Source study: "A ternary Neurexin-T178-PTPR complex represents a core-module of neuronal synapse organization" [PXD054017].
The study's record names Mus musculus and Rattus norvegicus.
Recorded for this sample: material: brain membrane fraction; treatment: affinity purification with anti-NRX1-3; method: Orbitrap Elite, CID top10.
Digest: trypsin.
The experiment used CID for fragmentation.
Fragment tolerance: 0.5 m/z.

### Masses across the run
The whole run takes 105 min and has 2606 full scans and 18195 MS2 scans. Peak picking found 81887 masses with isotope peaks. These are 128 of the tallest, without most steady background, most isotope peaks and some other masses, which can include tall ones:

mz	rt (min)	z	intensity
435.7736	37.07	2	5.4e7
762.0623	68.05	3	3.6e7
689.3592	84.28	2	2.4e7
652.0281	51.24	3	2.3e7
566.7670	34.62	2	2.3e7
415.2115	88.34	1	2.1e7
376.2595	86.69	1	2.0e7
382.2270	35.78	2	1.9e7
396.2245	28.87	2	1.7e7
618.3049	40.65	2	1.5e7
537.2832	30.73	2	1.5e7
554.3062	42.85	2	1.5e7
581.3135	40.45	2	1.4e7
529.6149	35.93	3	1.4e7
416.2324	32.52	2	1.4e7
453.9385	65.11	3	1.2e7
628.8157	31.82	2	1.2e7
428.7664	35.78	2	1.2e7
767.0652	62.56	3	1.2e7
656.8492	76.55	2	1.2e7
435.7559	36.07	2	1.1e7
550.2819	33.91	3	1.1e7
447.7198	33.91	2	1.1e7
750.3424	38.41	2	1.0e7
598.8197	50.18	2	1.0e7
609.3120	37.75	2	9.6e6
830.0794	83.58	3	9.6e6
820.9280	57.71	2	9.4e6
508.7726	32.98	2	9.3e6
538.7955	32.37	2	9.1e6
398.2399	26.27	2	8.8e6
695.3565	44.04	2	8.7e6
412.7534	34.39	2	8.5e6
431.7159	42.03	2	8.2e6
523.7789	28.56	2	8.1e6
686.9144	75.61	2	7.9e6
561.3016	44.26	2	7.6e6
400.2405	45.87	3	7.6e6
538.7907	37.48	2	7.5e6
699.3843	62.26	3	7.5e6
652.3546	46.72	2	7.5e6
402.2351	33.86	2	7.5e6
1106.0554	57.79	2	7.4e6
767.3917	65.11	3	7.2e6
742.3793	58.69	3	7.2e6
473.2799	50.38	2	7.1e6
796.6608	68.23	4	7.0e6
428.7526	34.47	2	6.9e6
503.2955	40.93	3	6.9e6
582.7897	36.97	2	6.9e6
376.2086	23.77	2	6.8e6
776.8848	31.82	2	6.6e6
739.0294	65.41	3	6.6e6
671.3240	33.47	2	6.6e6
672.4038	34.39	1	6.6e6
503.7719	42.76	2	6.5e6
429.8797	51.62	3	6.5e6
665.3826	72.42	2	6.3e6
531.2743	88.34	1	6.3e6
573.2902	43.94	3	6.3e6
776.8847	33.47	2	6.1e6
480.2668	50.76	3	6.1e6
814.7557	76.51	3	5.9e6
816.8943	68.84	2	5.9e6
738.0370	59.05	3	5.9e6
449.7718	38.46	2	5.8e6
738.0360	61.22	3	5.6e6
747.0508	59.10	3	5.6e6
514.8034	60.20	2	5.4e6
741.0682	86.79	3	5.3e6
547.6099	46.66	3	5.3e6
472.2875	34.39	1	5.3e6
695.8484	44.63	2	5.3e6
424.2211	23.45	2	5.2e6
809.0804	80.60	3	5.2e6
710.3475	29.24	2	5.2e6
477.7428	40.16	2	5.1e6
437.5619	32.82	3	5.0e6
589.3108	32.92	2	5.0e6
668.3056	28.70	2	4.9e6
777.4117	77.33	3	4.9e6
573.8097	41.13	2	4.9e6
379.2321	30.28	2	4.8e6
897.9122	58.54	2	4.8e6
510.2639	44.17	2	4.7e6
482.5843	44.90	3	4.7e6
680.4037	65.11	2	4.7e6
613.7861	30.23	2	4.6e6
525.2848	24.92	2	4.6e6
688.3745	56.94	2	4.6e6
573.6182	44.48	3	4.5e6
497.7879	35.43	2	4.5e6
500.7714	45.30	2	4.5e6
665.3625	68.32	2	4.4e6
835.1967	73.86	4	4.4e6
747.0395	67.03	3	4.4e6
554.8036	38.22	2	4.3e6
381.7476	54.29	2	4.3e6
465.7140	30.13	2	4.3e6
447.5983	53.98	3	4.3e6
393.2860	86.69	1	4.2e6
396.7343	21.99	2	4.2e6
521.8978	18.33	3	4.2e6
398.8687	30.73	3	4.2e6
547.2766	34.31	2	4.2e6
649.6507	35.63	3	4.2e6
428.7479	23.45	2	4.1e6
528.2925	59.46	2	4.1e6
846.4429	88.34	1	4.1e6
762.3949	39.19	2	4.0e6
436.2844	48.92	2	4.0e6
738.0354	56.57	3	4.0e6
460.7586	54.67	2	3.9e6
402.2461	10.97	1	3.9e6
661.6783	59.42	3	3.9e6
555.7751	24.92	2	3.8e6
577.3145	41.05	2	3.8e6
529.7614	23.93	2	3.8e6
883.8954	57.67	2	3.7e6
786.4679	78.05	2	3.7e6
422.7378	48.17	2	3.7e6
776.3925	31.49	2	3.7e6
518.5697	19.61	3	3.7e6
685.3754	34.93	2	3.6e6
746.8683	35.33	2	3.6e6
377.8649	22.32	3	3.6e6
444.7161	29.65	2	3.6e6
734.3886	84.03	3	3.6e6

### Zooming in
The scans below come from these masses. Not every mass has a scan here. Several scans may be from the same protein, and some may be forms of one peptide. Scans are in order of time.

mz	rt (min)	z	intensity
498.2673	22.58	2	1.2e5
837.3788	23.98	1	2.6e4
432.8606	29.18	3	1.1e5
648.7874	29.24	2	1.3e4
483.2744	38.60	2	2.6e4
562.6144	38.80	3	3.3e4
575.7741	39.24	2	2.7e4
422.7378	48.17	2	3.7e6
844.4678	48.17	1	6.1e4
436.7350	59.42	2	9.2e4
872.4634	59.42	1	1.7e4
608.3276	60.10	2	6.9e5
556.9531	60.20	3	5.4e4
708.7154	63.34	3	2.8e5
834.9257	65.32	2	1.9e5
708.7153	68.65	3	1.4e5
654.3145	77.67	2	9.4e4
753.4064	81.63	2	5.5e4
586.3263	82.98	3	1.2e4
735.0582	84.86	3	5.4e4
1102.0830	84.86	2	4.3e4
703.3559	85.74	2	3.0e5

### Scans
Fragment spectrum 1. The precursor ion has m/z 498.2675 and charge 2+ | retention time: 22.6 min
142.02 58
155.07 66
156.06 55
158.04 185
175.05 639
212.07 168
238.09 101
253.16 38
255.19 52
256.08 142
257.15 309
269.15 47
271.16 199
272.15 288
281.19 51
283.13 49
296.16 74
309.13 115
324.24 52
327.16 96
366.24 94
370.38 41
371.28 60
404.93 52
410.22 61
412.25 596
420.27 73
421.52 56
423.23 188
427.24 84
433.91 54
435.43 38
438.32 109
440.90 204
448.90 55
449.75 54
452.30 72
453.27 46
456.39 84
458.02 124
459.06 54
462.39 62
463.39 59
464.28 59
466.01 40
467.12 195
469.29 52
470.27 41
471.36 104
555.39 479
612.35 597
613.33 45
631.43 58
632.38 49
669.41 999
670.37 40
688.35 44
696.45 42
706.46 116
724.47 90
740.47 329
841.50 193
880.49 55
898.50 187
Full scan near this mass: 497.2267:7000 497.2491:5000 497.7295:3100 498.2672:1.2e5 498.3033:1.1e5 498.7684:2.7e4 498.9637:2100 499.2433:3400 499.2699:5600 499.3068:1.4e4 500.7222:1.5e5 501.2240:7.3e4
ID: PGTAGGPSVPR
Conf.: 0.99
Source protein: Neurexophilin (Nxph4, G3X9N5)
Marked peaks: [(155.07, "b2"), (158.04, "y1-17"), (175.05, "y1"), (238.09, "b3-18"), (255.19, "y2-17"), (256.08, "b3"), (272.15, "y2"), (309.13, "b4-18"), (327.16, "b4"), (366.24, "b5-18"), (371.28, "y3"), (412.25, "y9-18^2"), (423.23, "b6-18"), (440.90, "y10-18^2"), (555.39, "y5"), (612.35, "y6"), (613.33, "y6 iso1"), (669.41, "y7"), (670.37, "y7 iso1"), (724.47, "b9"), (740.47, "y8"), (841.50, "y9"), (880.49, "y10-18"), (898.50, "y10")]

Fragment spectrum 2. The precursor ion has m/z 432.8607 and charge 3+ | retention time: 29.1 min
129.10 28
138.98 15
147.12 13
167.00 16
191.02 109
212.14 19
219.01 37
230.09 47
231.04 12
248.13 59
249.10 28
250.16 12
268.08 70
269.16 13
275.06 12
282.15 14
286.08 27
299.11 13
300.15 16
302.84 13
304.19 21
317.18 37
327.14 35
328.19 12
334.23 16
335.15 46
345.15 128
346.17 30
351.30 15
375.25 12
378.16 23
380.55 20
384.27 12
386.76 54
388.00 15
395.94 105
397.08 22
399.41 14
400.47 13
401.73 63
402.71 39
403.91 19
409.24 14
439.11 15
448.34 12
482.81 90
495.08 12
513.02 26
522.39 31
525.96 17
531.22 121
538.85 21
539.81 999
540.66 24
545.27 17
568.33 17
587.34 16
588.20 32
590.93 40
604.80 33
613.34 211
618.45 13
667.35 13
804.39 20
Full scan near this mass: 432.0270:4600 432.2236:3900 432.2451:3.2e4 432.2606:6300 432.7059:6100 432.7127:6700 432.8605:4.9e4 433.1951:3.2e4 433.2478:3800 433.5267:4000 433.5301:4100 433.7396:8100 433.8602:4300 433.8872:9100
ID: AFNC[Carbamidomethyl]HVEYEK
Conf.: 0.99
Source protein: Neurexophilin (Nxph4, G3X9N5)
Marked peaks: [(129.10, "y1-18"), (191.02, "a2"), (219.01, "b2"), (482.81, "y7^2"), (531.22, "y8-17^2 or y8-18^2"), (539.81, "y8^2"), (613.34, "y9^2"), (804.39, "y6")]

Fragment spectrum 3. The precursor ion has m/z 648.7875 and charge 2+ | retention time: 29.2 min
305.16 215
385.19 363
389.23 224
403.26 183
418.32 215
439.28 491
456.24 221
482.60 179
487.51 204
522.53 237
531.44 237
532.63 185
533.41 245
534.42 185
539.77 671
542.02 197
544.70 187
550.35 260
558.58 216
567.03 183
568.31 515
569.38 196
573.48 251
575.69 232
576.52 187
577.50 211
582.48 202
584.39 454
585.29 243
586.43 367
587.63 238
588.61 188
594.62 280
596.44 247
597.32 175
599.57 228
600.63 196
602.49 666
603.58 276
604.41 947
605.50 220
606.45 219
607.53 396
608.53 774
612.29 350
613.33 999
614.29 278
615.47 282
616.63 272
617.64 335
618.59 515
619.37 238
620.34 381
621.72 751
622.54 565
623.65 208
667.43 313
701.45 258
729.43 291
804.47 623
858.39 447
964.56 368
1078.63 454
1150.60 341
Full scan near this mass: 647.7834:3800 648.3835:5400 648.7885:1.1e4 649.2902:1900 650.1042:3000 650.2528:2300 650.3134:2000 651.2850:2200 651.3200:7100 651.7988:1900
ID: AFNC[Carbamidomethyl]HVEYEK
Conf.: 0.99
Source protein: Neurexophilin (Nxph4, G3X9N5)
Marked peaks: [(305.16, "a3"), (439.28, "y3"), (539.77, "y8^2"), (550.35, "y4-18"), (568.31, "y4"), (569.38, "y4 iso1"), (612.29, "b5-18"), (613.33, "y9^2 or b5-17"), (667.43, "y5"), (701.45, "a6"), (729.43, "b6"), (804.47, "y6"), (858.39, "b7"), (964.56, "y7"), (1078.63, "y8"), (1150.60, "b9")]

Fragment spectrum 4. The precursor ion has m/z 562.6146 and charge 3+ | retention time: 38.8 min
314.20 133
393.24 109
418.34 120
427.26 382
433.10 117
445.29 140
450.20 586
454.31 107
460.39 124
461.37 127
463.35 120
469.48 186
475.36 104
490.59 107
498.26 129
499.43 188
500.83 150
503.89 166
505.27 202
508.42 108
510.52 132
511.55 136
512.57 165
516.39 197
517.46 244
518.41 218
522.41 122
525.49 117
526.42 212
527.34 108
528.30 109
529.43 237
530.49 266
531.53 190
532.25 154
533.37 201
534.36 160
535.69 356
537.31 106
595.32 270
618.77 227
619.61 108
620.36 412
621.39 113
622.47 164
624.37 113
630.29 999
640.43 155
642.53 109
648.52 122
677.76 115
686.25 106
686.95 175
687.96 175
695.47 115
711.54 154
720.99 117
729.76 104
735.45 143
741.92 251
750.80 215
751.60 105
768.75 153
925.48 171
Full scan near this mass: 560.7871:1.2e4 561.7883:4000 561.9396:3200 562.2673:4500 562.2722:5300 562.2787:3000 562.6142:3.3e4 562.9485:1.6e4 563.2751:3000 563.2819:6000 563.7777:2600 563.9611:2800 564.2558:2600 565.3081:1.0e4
ID: GQQLPAPASSEGLGM[Oxidation]AR
Conf.: 0.99
Source protein: Neurexophilin (Nxph4, G3X9N5)
Marked peaks: [(314.20, "b3"), (393.24, "y3"), (427.26, "b4"), (450.20, "y4"), (469.48, "b10^2"), (595.32, "b6"), (620.36, "y6"), (621.39, "y6 iso1"), (630.29, "y13^2"), (686.95, "y14^2"), (720.99, "b15^2"), (750.80, "y15^2")]

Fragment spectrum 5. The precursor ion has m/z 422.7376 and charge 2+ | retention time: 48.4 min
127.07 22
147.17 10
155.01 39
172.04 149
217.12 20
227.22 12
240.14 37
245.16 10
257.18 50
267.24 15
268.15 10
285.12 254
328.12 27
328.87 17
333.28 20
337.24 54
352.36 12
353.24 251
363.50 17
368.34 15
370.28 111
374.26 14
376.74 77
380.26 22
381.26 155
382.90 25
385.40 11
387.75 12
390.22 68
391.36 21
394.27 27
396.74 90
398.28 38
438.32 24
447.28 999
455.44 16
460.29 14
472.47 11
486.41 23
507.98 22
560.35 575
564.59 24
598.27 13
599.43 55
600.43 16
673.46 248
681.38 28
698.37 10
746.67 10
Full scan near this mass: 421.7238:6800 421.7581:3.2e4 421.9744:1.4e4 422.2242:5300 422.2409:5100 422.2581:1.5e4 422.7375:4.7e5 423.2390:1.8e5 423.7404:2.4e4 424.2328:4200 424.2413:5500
ID: GNLLGGWK
Conf.: 0.99
Source protein: Cerebellin-3 (Cbln3, Q9JHG0)
Marked peaks: [(147.17, "y1"), (155.01, "b2-17"), (172.04, "b2"), (257.18, "a3"), (285.12, "b3"), (333.28, "y2"), (337.24, "y6^2"), (370.28, "a4"), (380.26, "b4-18"), (381.26, "b4-17"), (390.22, "y3"), (391.36, "y3 iso1"), (394.27, "y7^2"), (398.28, "b4"), (438.32, "b5-17"), (447.28, "y4"), (560.35, "y5"), (673.46, "y6"), (681.38, "b7-17")]

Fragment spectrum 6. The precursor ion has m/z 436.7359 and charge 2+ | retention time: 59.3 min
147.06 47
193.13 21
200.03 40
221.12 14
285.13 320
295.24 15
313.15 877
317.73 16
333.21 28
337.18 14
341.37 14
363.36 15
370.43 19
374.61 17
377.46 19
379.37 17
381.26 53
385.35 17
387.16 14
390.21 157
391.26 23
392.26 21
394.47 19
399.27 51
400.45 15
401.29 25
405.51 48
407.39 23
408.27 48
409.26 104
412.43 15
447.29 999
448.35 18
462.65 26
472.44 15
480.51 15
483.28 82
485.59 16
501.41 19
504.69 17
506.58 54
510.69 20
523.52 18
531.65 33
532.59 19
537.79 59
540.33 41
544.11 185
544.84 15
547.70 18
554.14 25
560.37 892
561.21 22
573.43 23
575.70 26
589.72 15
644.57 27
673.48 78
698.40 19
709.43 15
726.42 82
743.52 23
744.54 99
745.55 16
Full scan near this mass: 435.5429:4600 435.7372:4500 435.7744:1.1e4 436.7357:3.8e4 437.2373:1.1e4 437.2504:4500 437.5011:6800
Compared with scan 5, the neutral mass is about 28.00 Da heavier. The peaks in common include that scan's y1, y2, y3, y4, y5 and y6. Moved by the same mass: that scan's b2 to 200.03, b3 to 313.15.
ID: [Formyl]-GNLLGGWK
Conf.: 0.85
Source protein: Cerebellin-3 (Cbln3, Q9JHG0)
Marked peaks: [(147.06, "y1"), (200.03, "b2"), (285.13, "a3"), (313.15, "b3"), (333.21, "y2"), (390.21, "y3"), (391.26, "y3 iso1"), (408.27, "b4-18"), (409.26, "b4-17"), (447.29, "y4"), (448.35, "y4 iso1"), (483.28, "b5"), (540.33, "b6"), (560.37, "y5"), (561.21, "y5 iso1"), (673.48, "y6"), (726.42, "b7")]

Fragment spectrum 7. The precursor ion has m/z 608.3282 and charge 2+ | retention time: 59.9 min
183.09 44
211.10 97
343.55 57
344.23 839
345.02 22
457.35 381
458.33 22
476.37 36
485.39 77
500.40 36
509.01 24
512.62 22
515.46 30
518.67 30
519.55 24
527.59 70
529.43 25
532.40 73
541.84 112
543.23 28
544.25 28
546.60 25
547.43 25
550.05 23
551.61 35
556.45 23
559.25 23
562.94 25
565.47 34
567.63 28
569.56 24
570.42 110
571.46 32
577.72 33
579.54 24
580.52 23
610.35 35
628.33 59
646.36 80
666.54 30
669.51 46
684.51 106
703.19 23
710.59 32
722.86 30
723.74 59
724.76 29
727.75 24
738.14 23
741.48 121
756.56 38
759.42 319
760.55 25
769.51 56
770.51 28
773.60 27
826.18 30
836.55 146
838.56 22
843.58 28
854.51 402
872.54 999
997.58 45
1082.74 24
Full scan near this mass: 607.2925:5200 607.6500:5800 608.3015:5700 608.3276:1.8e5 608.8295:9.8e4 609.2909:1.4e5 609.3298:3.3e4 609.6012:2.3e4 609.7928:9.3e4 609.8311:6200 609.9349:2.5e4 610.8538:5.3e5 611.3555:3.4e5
ID: EAATSSVLLPLD
Conf.: 0.99
Source protein: Cerebellin-3 (Cbln3, Q9JHG0)
Marked peaks: [(183.09, "b2-18"), (344.23, "y3"), (457.35, "y4"), (458.33, "y4 iso1"), (547.43, "b6"), (570.42, "y5"), (571.46, "y5 iso1"), (628.33, "b7-18"), (646.36, "b7"), (669.51, "y6"), (741.48, "b8-18"), (756.56, "y7"), (759.42, "b8"), (760.55, "b8 iso1"), (843.58, "y8"), (854.51, "b9-18"), (872.54, "b9"), (997.58, "y10-18"), (1082.74, "b11")]

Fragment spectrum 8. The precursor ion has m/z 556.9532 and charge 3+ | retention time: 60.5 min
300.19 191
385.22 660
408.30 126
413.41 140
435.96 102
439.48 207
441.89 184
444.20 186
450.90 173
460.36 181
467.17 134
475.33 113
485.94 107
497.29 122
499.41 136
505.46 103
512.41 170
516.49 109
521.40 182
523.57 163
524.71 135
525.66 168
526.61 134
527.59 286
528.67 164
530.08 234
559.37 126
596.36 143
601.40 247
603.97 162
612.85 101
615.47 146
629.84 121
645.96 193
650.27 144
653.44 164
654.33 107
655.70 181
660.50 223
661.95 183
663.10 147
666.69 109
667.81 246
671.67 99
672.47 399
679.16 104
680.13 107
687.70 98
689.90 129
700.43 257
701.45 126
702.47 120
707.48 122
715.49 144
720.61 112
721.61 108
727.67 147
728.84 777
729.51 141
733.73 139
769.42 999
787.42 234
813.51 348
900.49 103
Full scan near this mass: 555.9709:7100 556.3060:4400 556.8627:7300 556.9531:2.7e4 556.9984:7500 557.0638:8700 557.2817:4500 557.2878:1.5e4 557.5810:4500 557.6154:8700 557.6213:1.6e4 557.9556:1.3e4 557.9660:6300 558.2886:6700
ID: [Formyl]-EAATSSVLLPLDPGDR
Conf.: 0.30
Source protein: Cerebellin-3 (Cbln3, Q9JHG0), if the peptide is right
Marked peaks: [(300.19, "b3"), (385.22, "b8-18^2 or y7^2"), (441.89, "y8^2 or b9-18^2"), (444.20, "y4"), (450.90, "b9^2"), (499.41, "b10^2"), (559.37, "y5"), (661.95, "b13^2"), (672.47, "y6"), (769.42, "y7"), (787.42, "b8"), (900.49, "b9")]

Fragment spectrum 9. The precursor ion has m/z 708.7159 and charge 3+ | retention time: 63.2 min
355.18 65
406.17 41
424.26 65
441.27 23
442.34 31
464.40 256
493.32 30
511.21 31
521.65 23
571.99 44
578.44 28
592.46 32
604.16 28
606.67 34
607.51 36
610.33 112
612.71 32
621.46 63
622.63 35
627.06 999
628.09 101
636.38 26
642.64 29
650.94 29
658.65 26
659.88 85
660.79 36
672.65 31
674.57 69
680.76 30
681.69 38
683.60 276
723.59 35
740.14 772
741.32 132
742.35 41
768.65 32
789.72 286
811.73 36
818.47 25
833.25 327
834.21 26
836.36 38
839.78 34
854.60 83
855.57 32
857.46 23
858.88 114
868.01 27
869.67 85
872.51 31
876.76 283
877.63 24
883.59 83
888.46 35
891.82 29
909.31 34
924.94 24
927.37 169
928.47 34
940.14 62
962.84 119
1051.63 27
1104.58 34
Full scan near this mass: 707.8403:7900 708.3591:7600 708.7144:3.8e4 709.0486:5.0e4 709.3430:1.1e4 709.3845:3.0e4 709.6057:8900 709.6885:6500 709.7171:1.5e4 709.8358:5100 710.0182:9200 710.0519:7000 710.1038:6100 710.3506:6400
ID: EAATSSVLLPLDPGDRVS[Formyl]LR
Conf.: 0.80
Source protein: Cerebellin-3 (Cbln3, Q9JHG0), if the peptide is right
Marked peaks: [(355.18, "b4-18"), (464.40, "y8^2"), (578.44, "y10^2"), (627.06, "y11^2"), (659.88, "y19-18^3"), (683.60, "y12^2"), (740.14, "y13^2"), (789.72, "y14^2"), (833.25, "y15^2"), (854.60, "b9-18"), (855.57, "b9-18 iso1"), (872.51, "b9"), (876.76, "y16^2"), (927.37, "y8 or y17^2"), (962.84, "y18^2")]

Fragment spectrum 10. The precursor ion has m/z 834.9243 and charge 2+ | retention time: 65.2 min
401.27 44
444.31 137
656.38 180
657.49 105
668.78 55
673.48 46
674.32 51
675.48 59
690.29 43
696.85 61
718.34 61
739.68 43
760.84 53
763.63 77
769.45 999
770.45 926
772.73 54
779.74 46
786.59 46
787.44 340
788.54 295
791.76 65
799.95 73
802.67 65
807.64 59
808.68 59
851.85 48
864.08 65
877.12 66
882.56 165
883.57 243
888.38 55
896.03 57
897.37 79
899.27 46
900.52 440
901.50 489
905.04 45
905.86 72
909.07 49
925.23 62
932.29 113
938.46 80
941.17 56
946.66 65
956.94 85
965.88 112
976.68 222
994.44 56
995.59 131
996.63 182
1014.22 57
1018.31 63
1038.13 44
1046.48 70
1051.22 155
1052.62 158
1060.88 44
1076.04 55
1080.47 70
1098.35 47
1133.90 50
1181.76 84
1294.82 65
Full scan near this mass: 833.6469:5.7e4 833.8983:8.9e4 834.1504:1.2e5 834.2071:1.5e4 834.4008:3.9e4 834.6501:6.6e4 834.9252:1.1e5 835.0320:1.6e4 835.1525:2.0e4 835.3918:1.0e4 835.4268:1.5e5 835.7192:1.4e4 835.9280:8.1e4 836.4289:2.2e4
ID: [Formyl]-EAATSSVLLPLDPGDR
Conf.: 0.35
Source protein: Cerebellin-3 (Cbln3, Q9JHG0), if the peptide is right
Marked peaks: [(401.27, "b4"), (444.31, "y4"), (656.38, "b7-18"), (674.32, "b7"), (769.45, "y7"), (787.44, "b8"), (882.56, "y8"), (900.52, "b9"), (995.59, "y9"), (1181.76, "y11")]

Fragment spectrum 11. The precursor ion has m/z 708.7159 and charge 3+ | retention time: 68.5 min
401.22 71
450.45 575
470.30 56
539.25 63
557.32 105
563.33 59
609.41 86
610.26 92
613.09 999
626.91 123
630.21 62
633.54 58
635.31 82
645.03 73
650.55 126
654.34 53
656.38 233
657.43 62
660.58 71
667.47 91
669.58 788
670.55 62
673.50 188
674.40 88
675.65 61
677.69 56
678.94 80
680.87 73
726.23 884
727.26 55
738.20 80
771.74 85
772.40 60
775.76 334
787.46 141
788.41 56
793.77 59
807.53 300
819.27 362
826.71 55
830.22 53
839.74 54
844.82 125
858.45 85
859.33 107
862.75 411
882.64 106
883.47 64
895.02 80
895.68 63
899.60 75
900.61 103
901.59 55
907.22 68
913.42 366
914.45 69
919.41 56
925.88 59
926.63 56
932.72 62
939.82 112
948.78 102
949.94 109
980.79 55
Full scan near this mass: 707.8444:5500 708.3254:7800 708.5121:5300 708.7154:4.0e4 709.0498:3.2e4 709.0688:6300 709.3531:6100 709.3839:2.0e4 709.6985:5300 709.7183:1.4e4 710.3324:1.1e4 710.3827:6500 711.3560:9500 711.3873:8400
ID: [Formyl]-EAATSSVLLPLDPGDRVSLR
Conf.: 0.75
Source protein: Cerebellin-3 (Cbln3, Q9JHG0), if the peptide is right
Marked peaks: [(401.22, "b4"), (450.45, "y8^2"), (470.30, "b5-18"), (557.32, "b6-18"), (609.41, "y17^3"), (613.09, "y11^2"), (656.38, "b7-18"), (657.43, "b7-18 iso1"), (669.58, "y12^2"), (726.23, "y13^2"), (775.76, "y14^2"), (787.46, "b8"), (788.41, "b8 iso1"), (819.27, "y15^2"), (862.75, "y16^2"), (882.64, "y8-17 or b9-18"), (899.60, "y8"), (900.61, "b9"), (901.59, "b9 iso1"), (913.42, "y17^2"), (939.82, "y18-18^2"), (948.78, "y18^2")]

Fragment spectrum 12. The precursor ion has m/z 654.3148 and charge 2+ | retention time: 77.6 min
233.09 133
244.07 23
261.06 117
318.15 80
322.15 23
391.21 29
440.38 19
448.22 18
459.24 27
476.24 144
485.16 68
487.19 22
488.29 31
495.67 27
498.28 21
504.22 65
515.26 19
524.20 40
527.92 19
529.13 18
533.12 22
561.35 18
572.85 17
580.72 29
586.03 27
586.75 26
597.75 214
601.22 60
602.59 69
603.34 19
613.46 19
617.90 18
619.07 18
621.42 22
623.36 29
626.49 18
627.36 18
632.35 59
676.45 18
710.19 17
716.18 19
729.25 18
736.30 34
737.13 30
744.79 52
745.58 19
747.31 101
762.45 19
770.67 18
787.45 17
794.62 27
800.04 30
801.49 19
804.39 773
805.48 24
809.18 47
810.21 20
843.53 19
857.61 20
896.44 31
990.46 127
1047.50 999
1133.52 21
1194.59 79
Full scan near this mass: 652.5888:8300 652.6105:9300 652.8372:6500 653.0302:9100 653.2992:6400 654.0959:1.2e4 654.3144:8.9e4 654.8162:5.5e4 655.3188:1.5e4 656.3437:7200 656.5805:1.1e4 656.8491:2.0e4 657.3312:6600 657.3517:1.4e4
ID: IFGWGDFYFR
Conf.: 0.99
Source protein: Neurexophilin (Nxph4, G3X9N5)
Marked peaks: [(233.09, "a2"), (261.06, "b2"), (318.15, "b3"), (322.15, "y2"), (476.24, "a4"), (485.16, "y3"), (495.67, "y7^2"), (504.22, "b4"), (524.20, "y8^2"), (597.75, "y9^2"), (632.35, "y4"), (747.31, "y5"), (804.39, "y6"), (990.46, "y7"), (1047.50, "y8"), (1133.52, "b9"), (1194.59, "y9")]

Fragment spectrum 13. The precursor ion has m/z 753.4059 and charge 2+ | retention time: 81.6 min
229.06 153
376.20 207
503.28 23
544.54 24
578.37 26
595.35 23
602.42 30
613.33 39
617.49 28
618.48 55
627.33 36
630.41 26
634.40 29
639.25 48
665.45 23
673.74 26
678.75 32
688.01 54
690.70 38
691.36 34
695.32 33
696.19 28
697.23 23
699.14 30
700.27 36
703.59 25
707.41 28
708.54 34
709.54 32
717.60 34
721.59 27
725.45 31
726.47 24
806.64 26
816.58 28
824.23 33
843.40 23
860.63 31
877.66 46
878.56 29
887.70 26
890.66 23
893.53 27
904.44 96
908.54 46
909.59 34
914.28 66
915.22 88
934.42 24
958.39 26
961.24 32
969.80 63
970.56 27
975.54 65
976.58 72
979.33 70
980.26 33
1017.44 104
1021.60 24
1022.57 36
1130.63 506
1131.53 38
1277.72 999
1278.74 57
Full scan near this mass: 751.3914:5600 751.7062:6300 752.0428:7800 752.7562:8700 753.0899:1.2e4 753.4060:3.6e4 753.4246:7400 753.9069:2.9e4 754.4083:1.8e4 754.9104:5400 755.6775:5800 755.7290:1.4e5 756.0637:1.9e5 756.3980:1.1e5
ID: KYSSFSGFLIFPL
Conf.: 0.99
Source protein: Cerebellin-3 (Cbln3, Q9JHG0)
Marked peaks: [(229.06, "y2"), (376.20, "y3"), (595.35, "b5-18"), (602.42, "y5"), (613.33, "b5"), (700.27, "b6"), (893.53, "y8"), (904.44, "b8"), (1017.44, "b9"), (1022.57, "y9-18"), (1130.63, "b10"), (1131.53, "b10 iso1"), (1277.72, "b11"), (1278.74, "b11 iso1")]

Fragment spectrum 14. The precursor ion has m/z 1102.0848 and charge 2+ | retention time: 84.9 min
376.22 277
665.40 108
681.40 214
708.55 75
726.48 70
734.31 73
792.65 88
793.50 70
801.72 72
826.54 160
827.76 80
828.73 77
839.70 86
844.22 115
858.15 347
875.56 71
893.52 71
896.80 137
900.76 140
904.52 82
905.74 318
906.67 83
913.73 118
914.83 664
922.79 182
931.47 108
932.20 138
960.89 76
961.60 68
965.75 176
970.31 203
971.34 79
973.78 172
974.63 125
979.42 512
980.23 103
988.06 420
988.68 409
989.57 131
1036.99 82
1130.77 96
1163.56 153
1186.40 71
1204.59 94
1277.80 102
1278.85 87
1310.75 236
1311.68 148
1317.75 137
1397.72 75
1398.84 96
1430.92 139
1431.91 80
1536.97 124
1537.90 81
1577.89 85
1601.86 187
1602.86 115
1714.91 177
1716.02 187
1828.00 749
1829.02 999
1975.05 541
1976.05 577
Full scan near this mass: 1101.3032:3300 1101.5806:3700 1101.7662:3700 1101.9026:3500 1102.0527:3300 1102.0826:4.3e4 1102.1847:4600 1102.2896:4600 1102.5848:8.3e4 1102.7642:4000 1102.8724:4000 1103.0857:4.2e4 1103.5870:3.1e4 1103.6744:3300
Against scan 13, this peptide measures about 697.36 Da heavier. Recurring here: that scan's y3 and y8. Moved by the same mass: that scan's b5 to 1310.75 (b12 here), b6 to 1397.72 (b13 here), b8 to 1601.86 (b15 here), b9 to 1714.91 (b16 here), b10 to 1828.00 (b17 here).
ID: GNLLGGWKYSSFSGFLIFPL
Conf.: 0.99
Source protein: Cerebellin-3 (Cbln3, Q9JHG0)
Marked peaks: [(376.22, "y3"), (681.40, "b7-17"), (801.72, "b15^2"), (826.54, "b8"), (858.15, "b16^2"), (875.56, "y8-18"), (893.52, "y8"), (914.83, "b17^2"), (961.60, "a9"), (988.06, "b18^2"), (989.57, "b9"), (1163.56, "b11"), (1310.75, "b12"), (1311.68, "b12 iso1"), (1397.72, "b13"), (1601.86, "b15"), (1602.86, "b15 iso1"), (1714.91, "b16"), (1716.02, "b16 iso1"), (1828.00, "b17"), (1829.02, "b17 iso1"), (1975.05, "b18"), (1976.05, "b18 iso1")]

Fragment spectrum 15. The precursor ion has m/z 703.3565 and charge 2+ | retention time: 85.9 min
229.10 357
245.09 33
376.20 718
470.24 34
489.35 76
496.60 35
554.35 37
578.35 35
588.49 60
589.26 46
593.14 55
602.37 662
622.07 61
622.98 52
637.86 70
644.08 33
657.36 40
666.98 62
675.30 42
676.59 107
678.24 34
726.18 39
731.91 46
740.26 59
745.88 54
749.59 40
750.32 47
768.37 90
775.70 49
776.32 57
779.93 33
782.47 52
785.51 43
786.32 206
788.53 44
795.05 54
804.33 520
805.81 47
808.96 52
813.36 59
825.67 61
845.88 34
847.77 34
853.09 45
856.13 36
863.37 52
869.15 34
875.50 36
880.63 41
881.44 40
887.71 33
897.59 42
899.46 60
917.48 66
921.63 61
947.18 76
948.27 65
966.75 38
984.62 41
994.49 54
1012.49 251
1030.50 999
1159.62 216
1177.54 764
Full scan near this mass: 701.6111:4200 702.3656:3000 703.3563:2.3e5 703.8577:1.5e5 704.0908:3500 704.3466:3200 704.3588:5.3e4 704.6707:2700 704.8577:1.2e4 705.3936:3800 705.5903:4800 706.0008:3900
ID: YSSFS[Formyl]GFLIFPL
Conf.: 0.35
Also possible: [Formyl]-YSSFSGFLIFPL - 0.25; YSS[Formyl]FSGFLIFPL - 0.20; YS[Formyl]SFSGFLIFPL - 0.05
Source protein: Cerebellin-3 (Cbln3, Q9JHG0)
Marked peaks for the leading candidate: [(229.10, "y2"), (376.20, "y3"), (489.35, "y4"), (602.37, "y5"), (657.36, "b6"), (749.59, "y6"), (776.32, "a7"), (786.32, "b7-18"), (804.33, "b7"), (899.46, "b8-18"), (917.48, "b8"), (921.63, "y8"), (1012.49, "b9-18"), (1030.50, "b9"), (1159.62, "b10-18"), (1177.54, "b10")]

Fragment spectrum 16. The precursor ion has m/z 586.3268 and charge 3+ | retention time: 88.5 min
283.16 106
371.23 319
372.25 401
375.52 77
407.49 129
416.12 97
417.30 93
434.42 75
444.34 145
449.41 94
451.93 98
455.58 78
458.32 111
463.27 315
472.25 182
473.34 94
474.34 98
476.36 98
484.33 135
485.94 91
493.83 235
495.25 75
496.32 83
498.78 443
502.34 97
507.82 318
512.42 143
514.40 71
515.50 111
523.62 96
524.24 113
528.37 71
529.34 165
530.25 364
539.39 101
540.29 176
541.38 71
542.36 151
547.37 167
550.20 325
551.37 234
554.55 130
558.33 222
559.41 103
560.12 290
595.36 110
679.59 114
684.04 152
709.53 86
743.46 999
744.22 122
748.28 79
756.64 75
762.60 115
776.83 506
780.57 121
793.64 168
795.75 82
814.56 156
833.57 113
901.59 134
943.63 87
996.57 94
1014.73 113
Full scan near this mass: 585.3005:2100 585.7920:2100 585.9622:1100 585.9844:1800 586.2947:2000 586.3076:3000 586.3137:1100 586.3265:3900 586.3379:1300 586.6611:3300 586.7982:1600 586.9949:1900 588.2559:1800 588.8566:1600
ID: no reliable match

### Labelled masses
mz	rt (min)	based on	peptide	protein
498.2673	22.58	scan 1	PGTAGGPSVPR	Nxph4
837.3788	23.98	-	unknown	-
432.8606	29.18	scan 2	AFNC[Carbamidomethyl]HVEYEK	Nxph4
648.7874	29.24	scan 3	AFNC[Carbamidomethyl]HVEYEK	Nxph4
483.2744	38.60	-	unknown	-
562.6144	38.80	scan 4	GQQLPAPASSEGLGM[Oxidation]AR	Nxph4
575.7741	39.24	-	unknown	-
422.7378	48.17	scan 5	GNLLGGWK	Cbln3
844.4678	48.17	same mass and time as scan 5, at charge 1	GNLLGGWK	Cbln3
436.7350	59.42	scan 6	[Formyl]-GNLLGGWK	Cbln3
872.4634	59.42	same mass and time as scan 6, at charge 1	[Formyl]-GNLLGGWK	Cbln3
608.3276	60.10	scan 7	EAATSSVLLPLD	Cbln3
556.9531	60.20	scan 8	[Formyl]-EAATSSVLLPLDPGDR (only a guess)	Cbln3, if the peptide is right
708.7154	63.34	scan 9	EAATSSVLLPLDPGDRVS[Formyl]LR (uncertain)	Cbln3, if the peptide is right
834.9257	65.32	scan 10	[Formyl]-EAATSSVLLPLDPGDR (only a guess)	Cbln3, if the peptide is right
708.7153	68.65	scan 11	[Formyl]-EAATSSVLLPLDPGDRVSLR (uncertain)	Cbln3, if the peptide is right
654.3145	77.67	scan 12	IFGWGDFYFR	Nxph4
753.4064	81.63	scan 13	KYSSFSGFLIFPL	Cbln3
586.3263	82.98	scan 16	unknown	-
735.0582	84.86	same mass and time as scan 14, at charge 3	GNLLGGWKYSSFSGFLIFPL	Cbln3
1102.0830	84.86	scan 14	GNLLGGWKYSSFSGFLIFPL	Cbln3
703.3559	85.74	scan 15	YSSFS[Formyl]GFLIFPL (site uncertain)	Cbln3

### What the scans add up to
- Scans 1, 2, 3, 4 and 12: 4 peptides of Neurexophilin (Nxph4, G3X9N5). These scans cover residues 47-63, 80-90, 105-114 and 226-235 of its 304 residues.
- Scans 5, 6, 7, 13, 14 and 15: 5 peptides of Cerebellin-3 (Cbln3, Q9JHG0). These scans cover residues 155-166 and 178-197 of its 197 residues. Scans 8, 9, 10 and 11 may belong here too.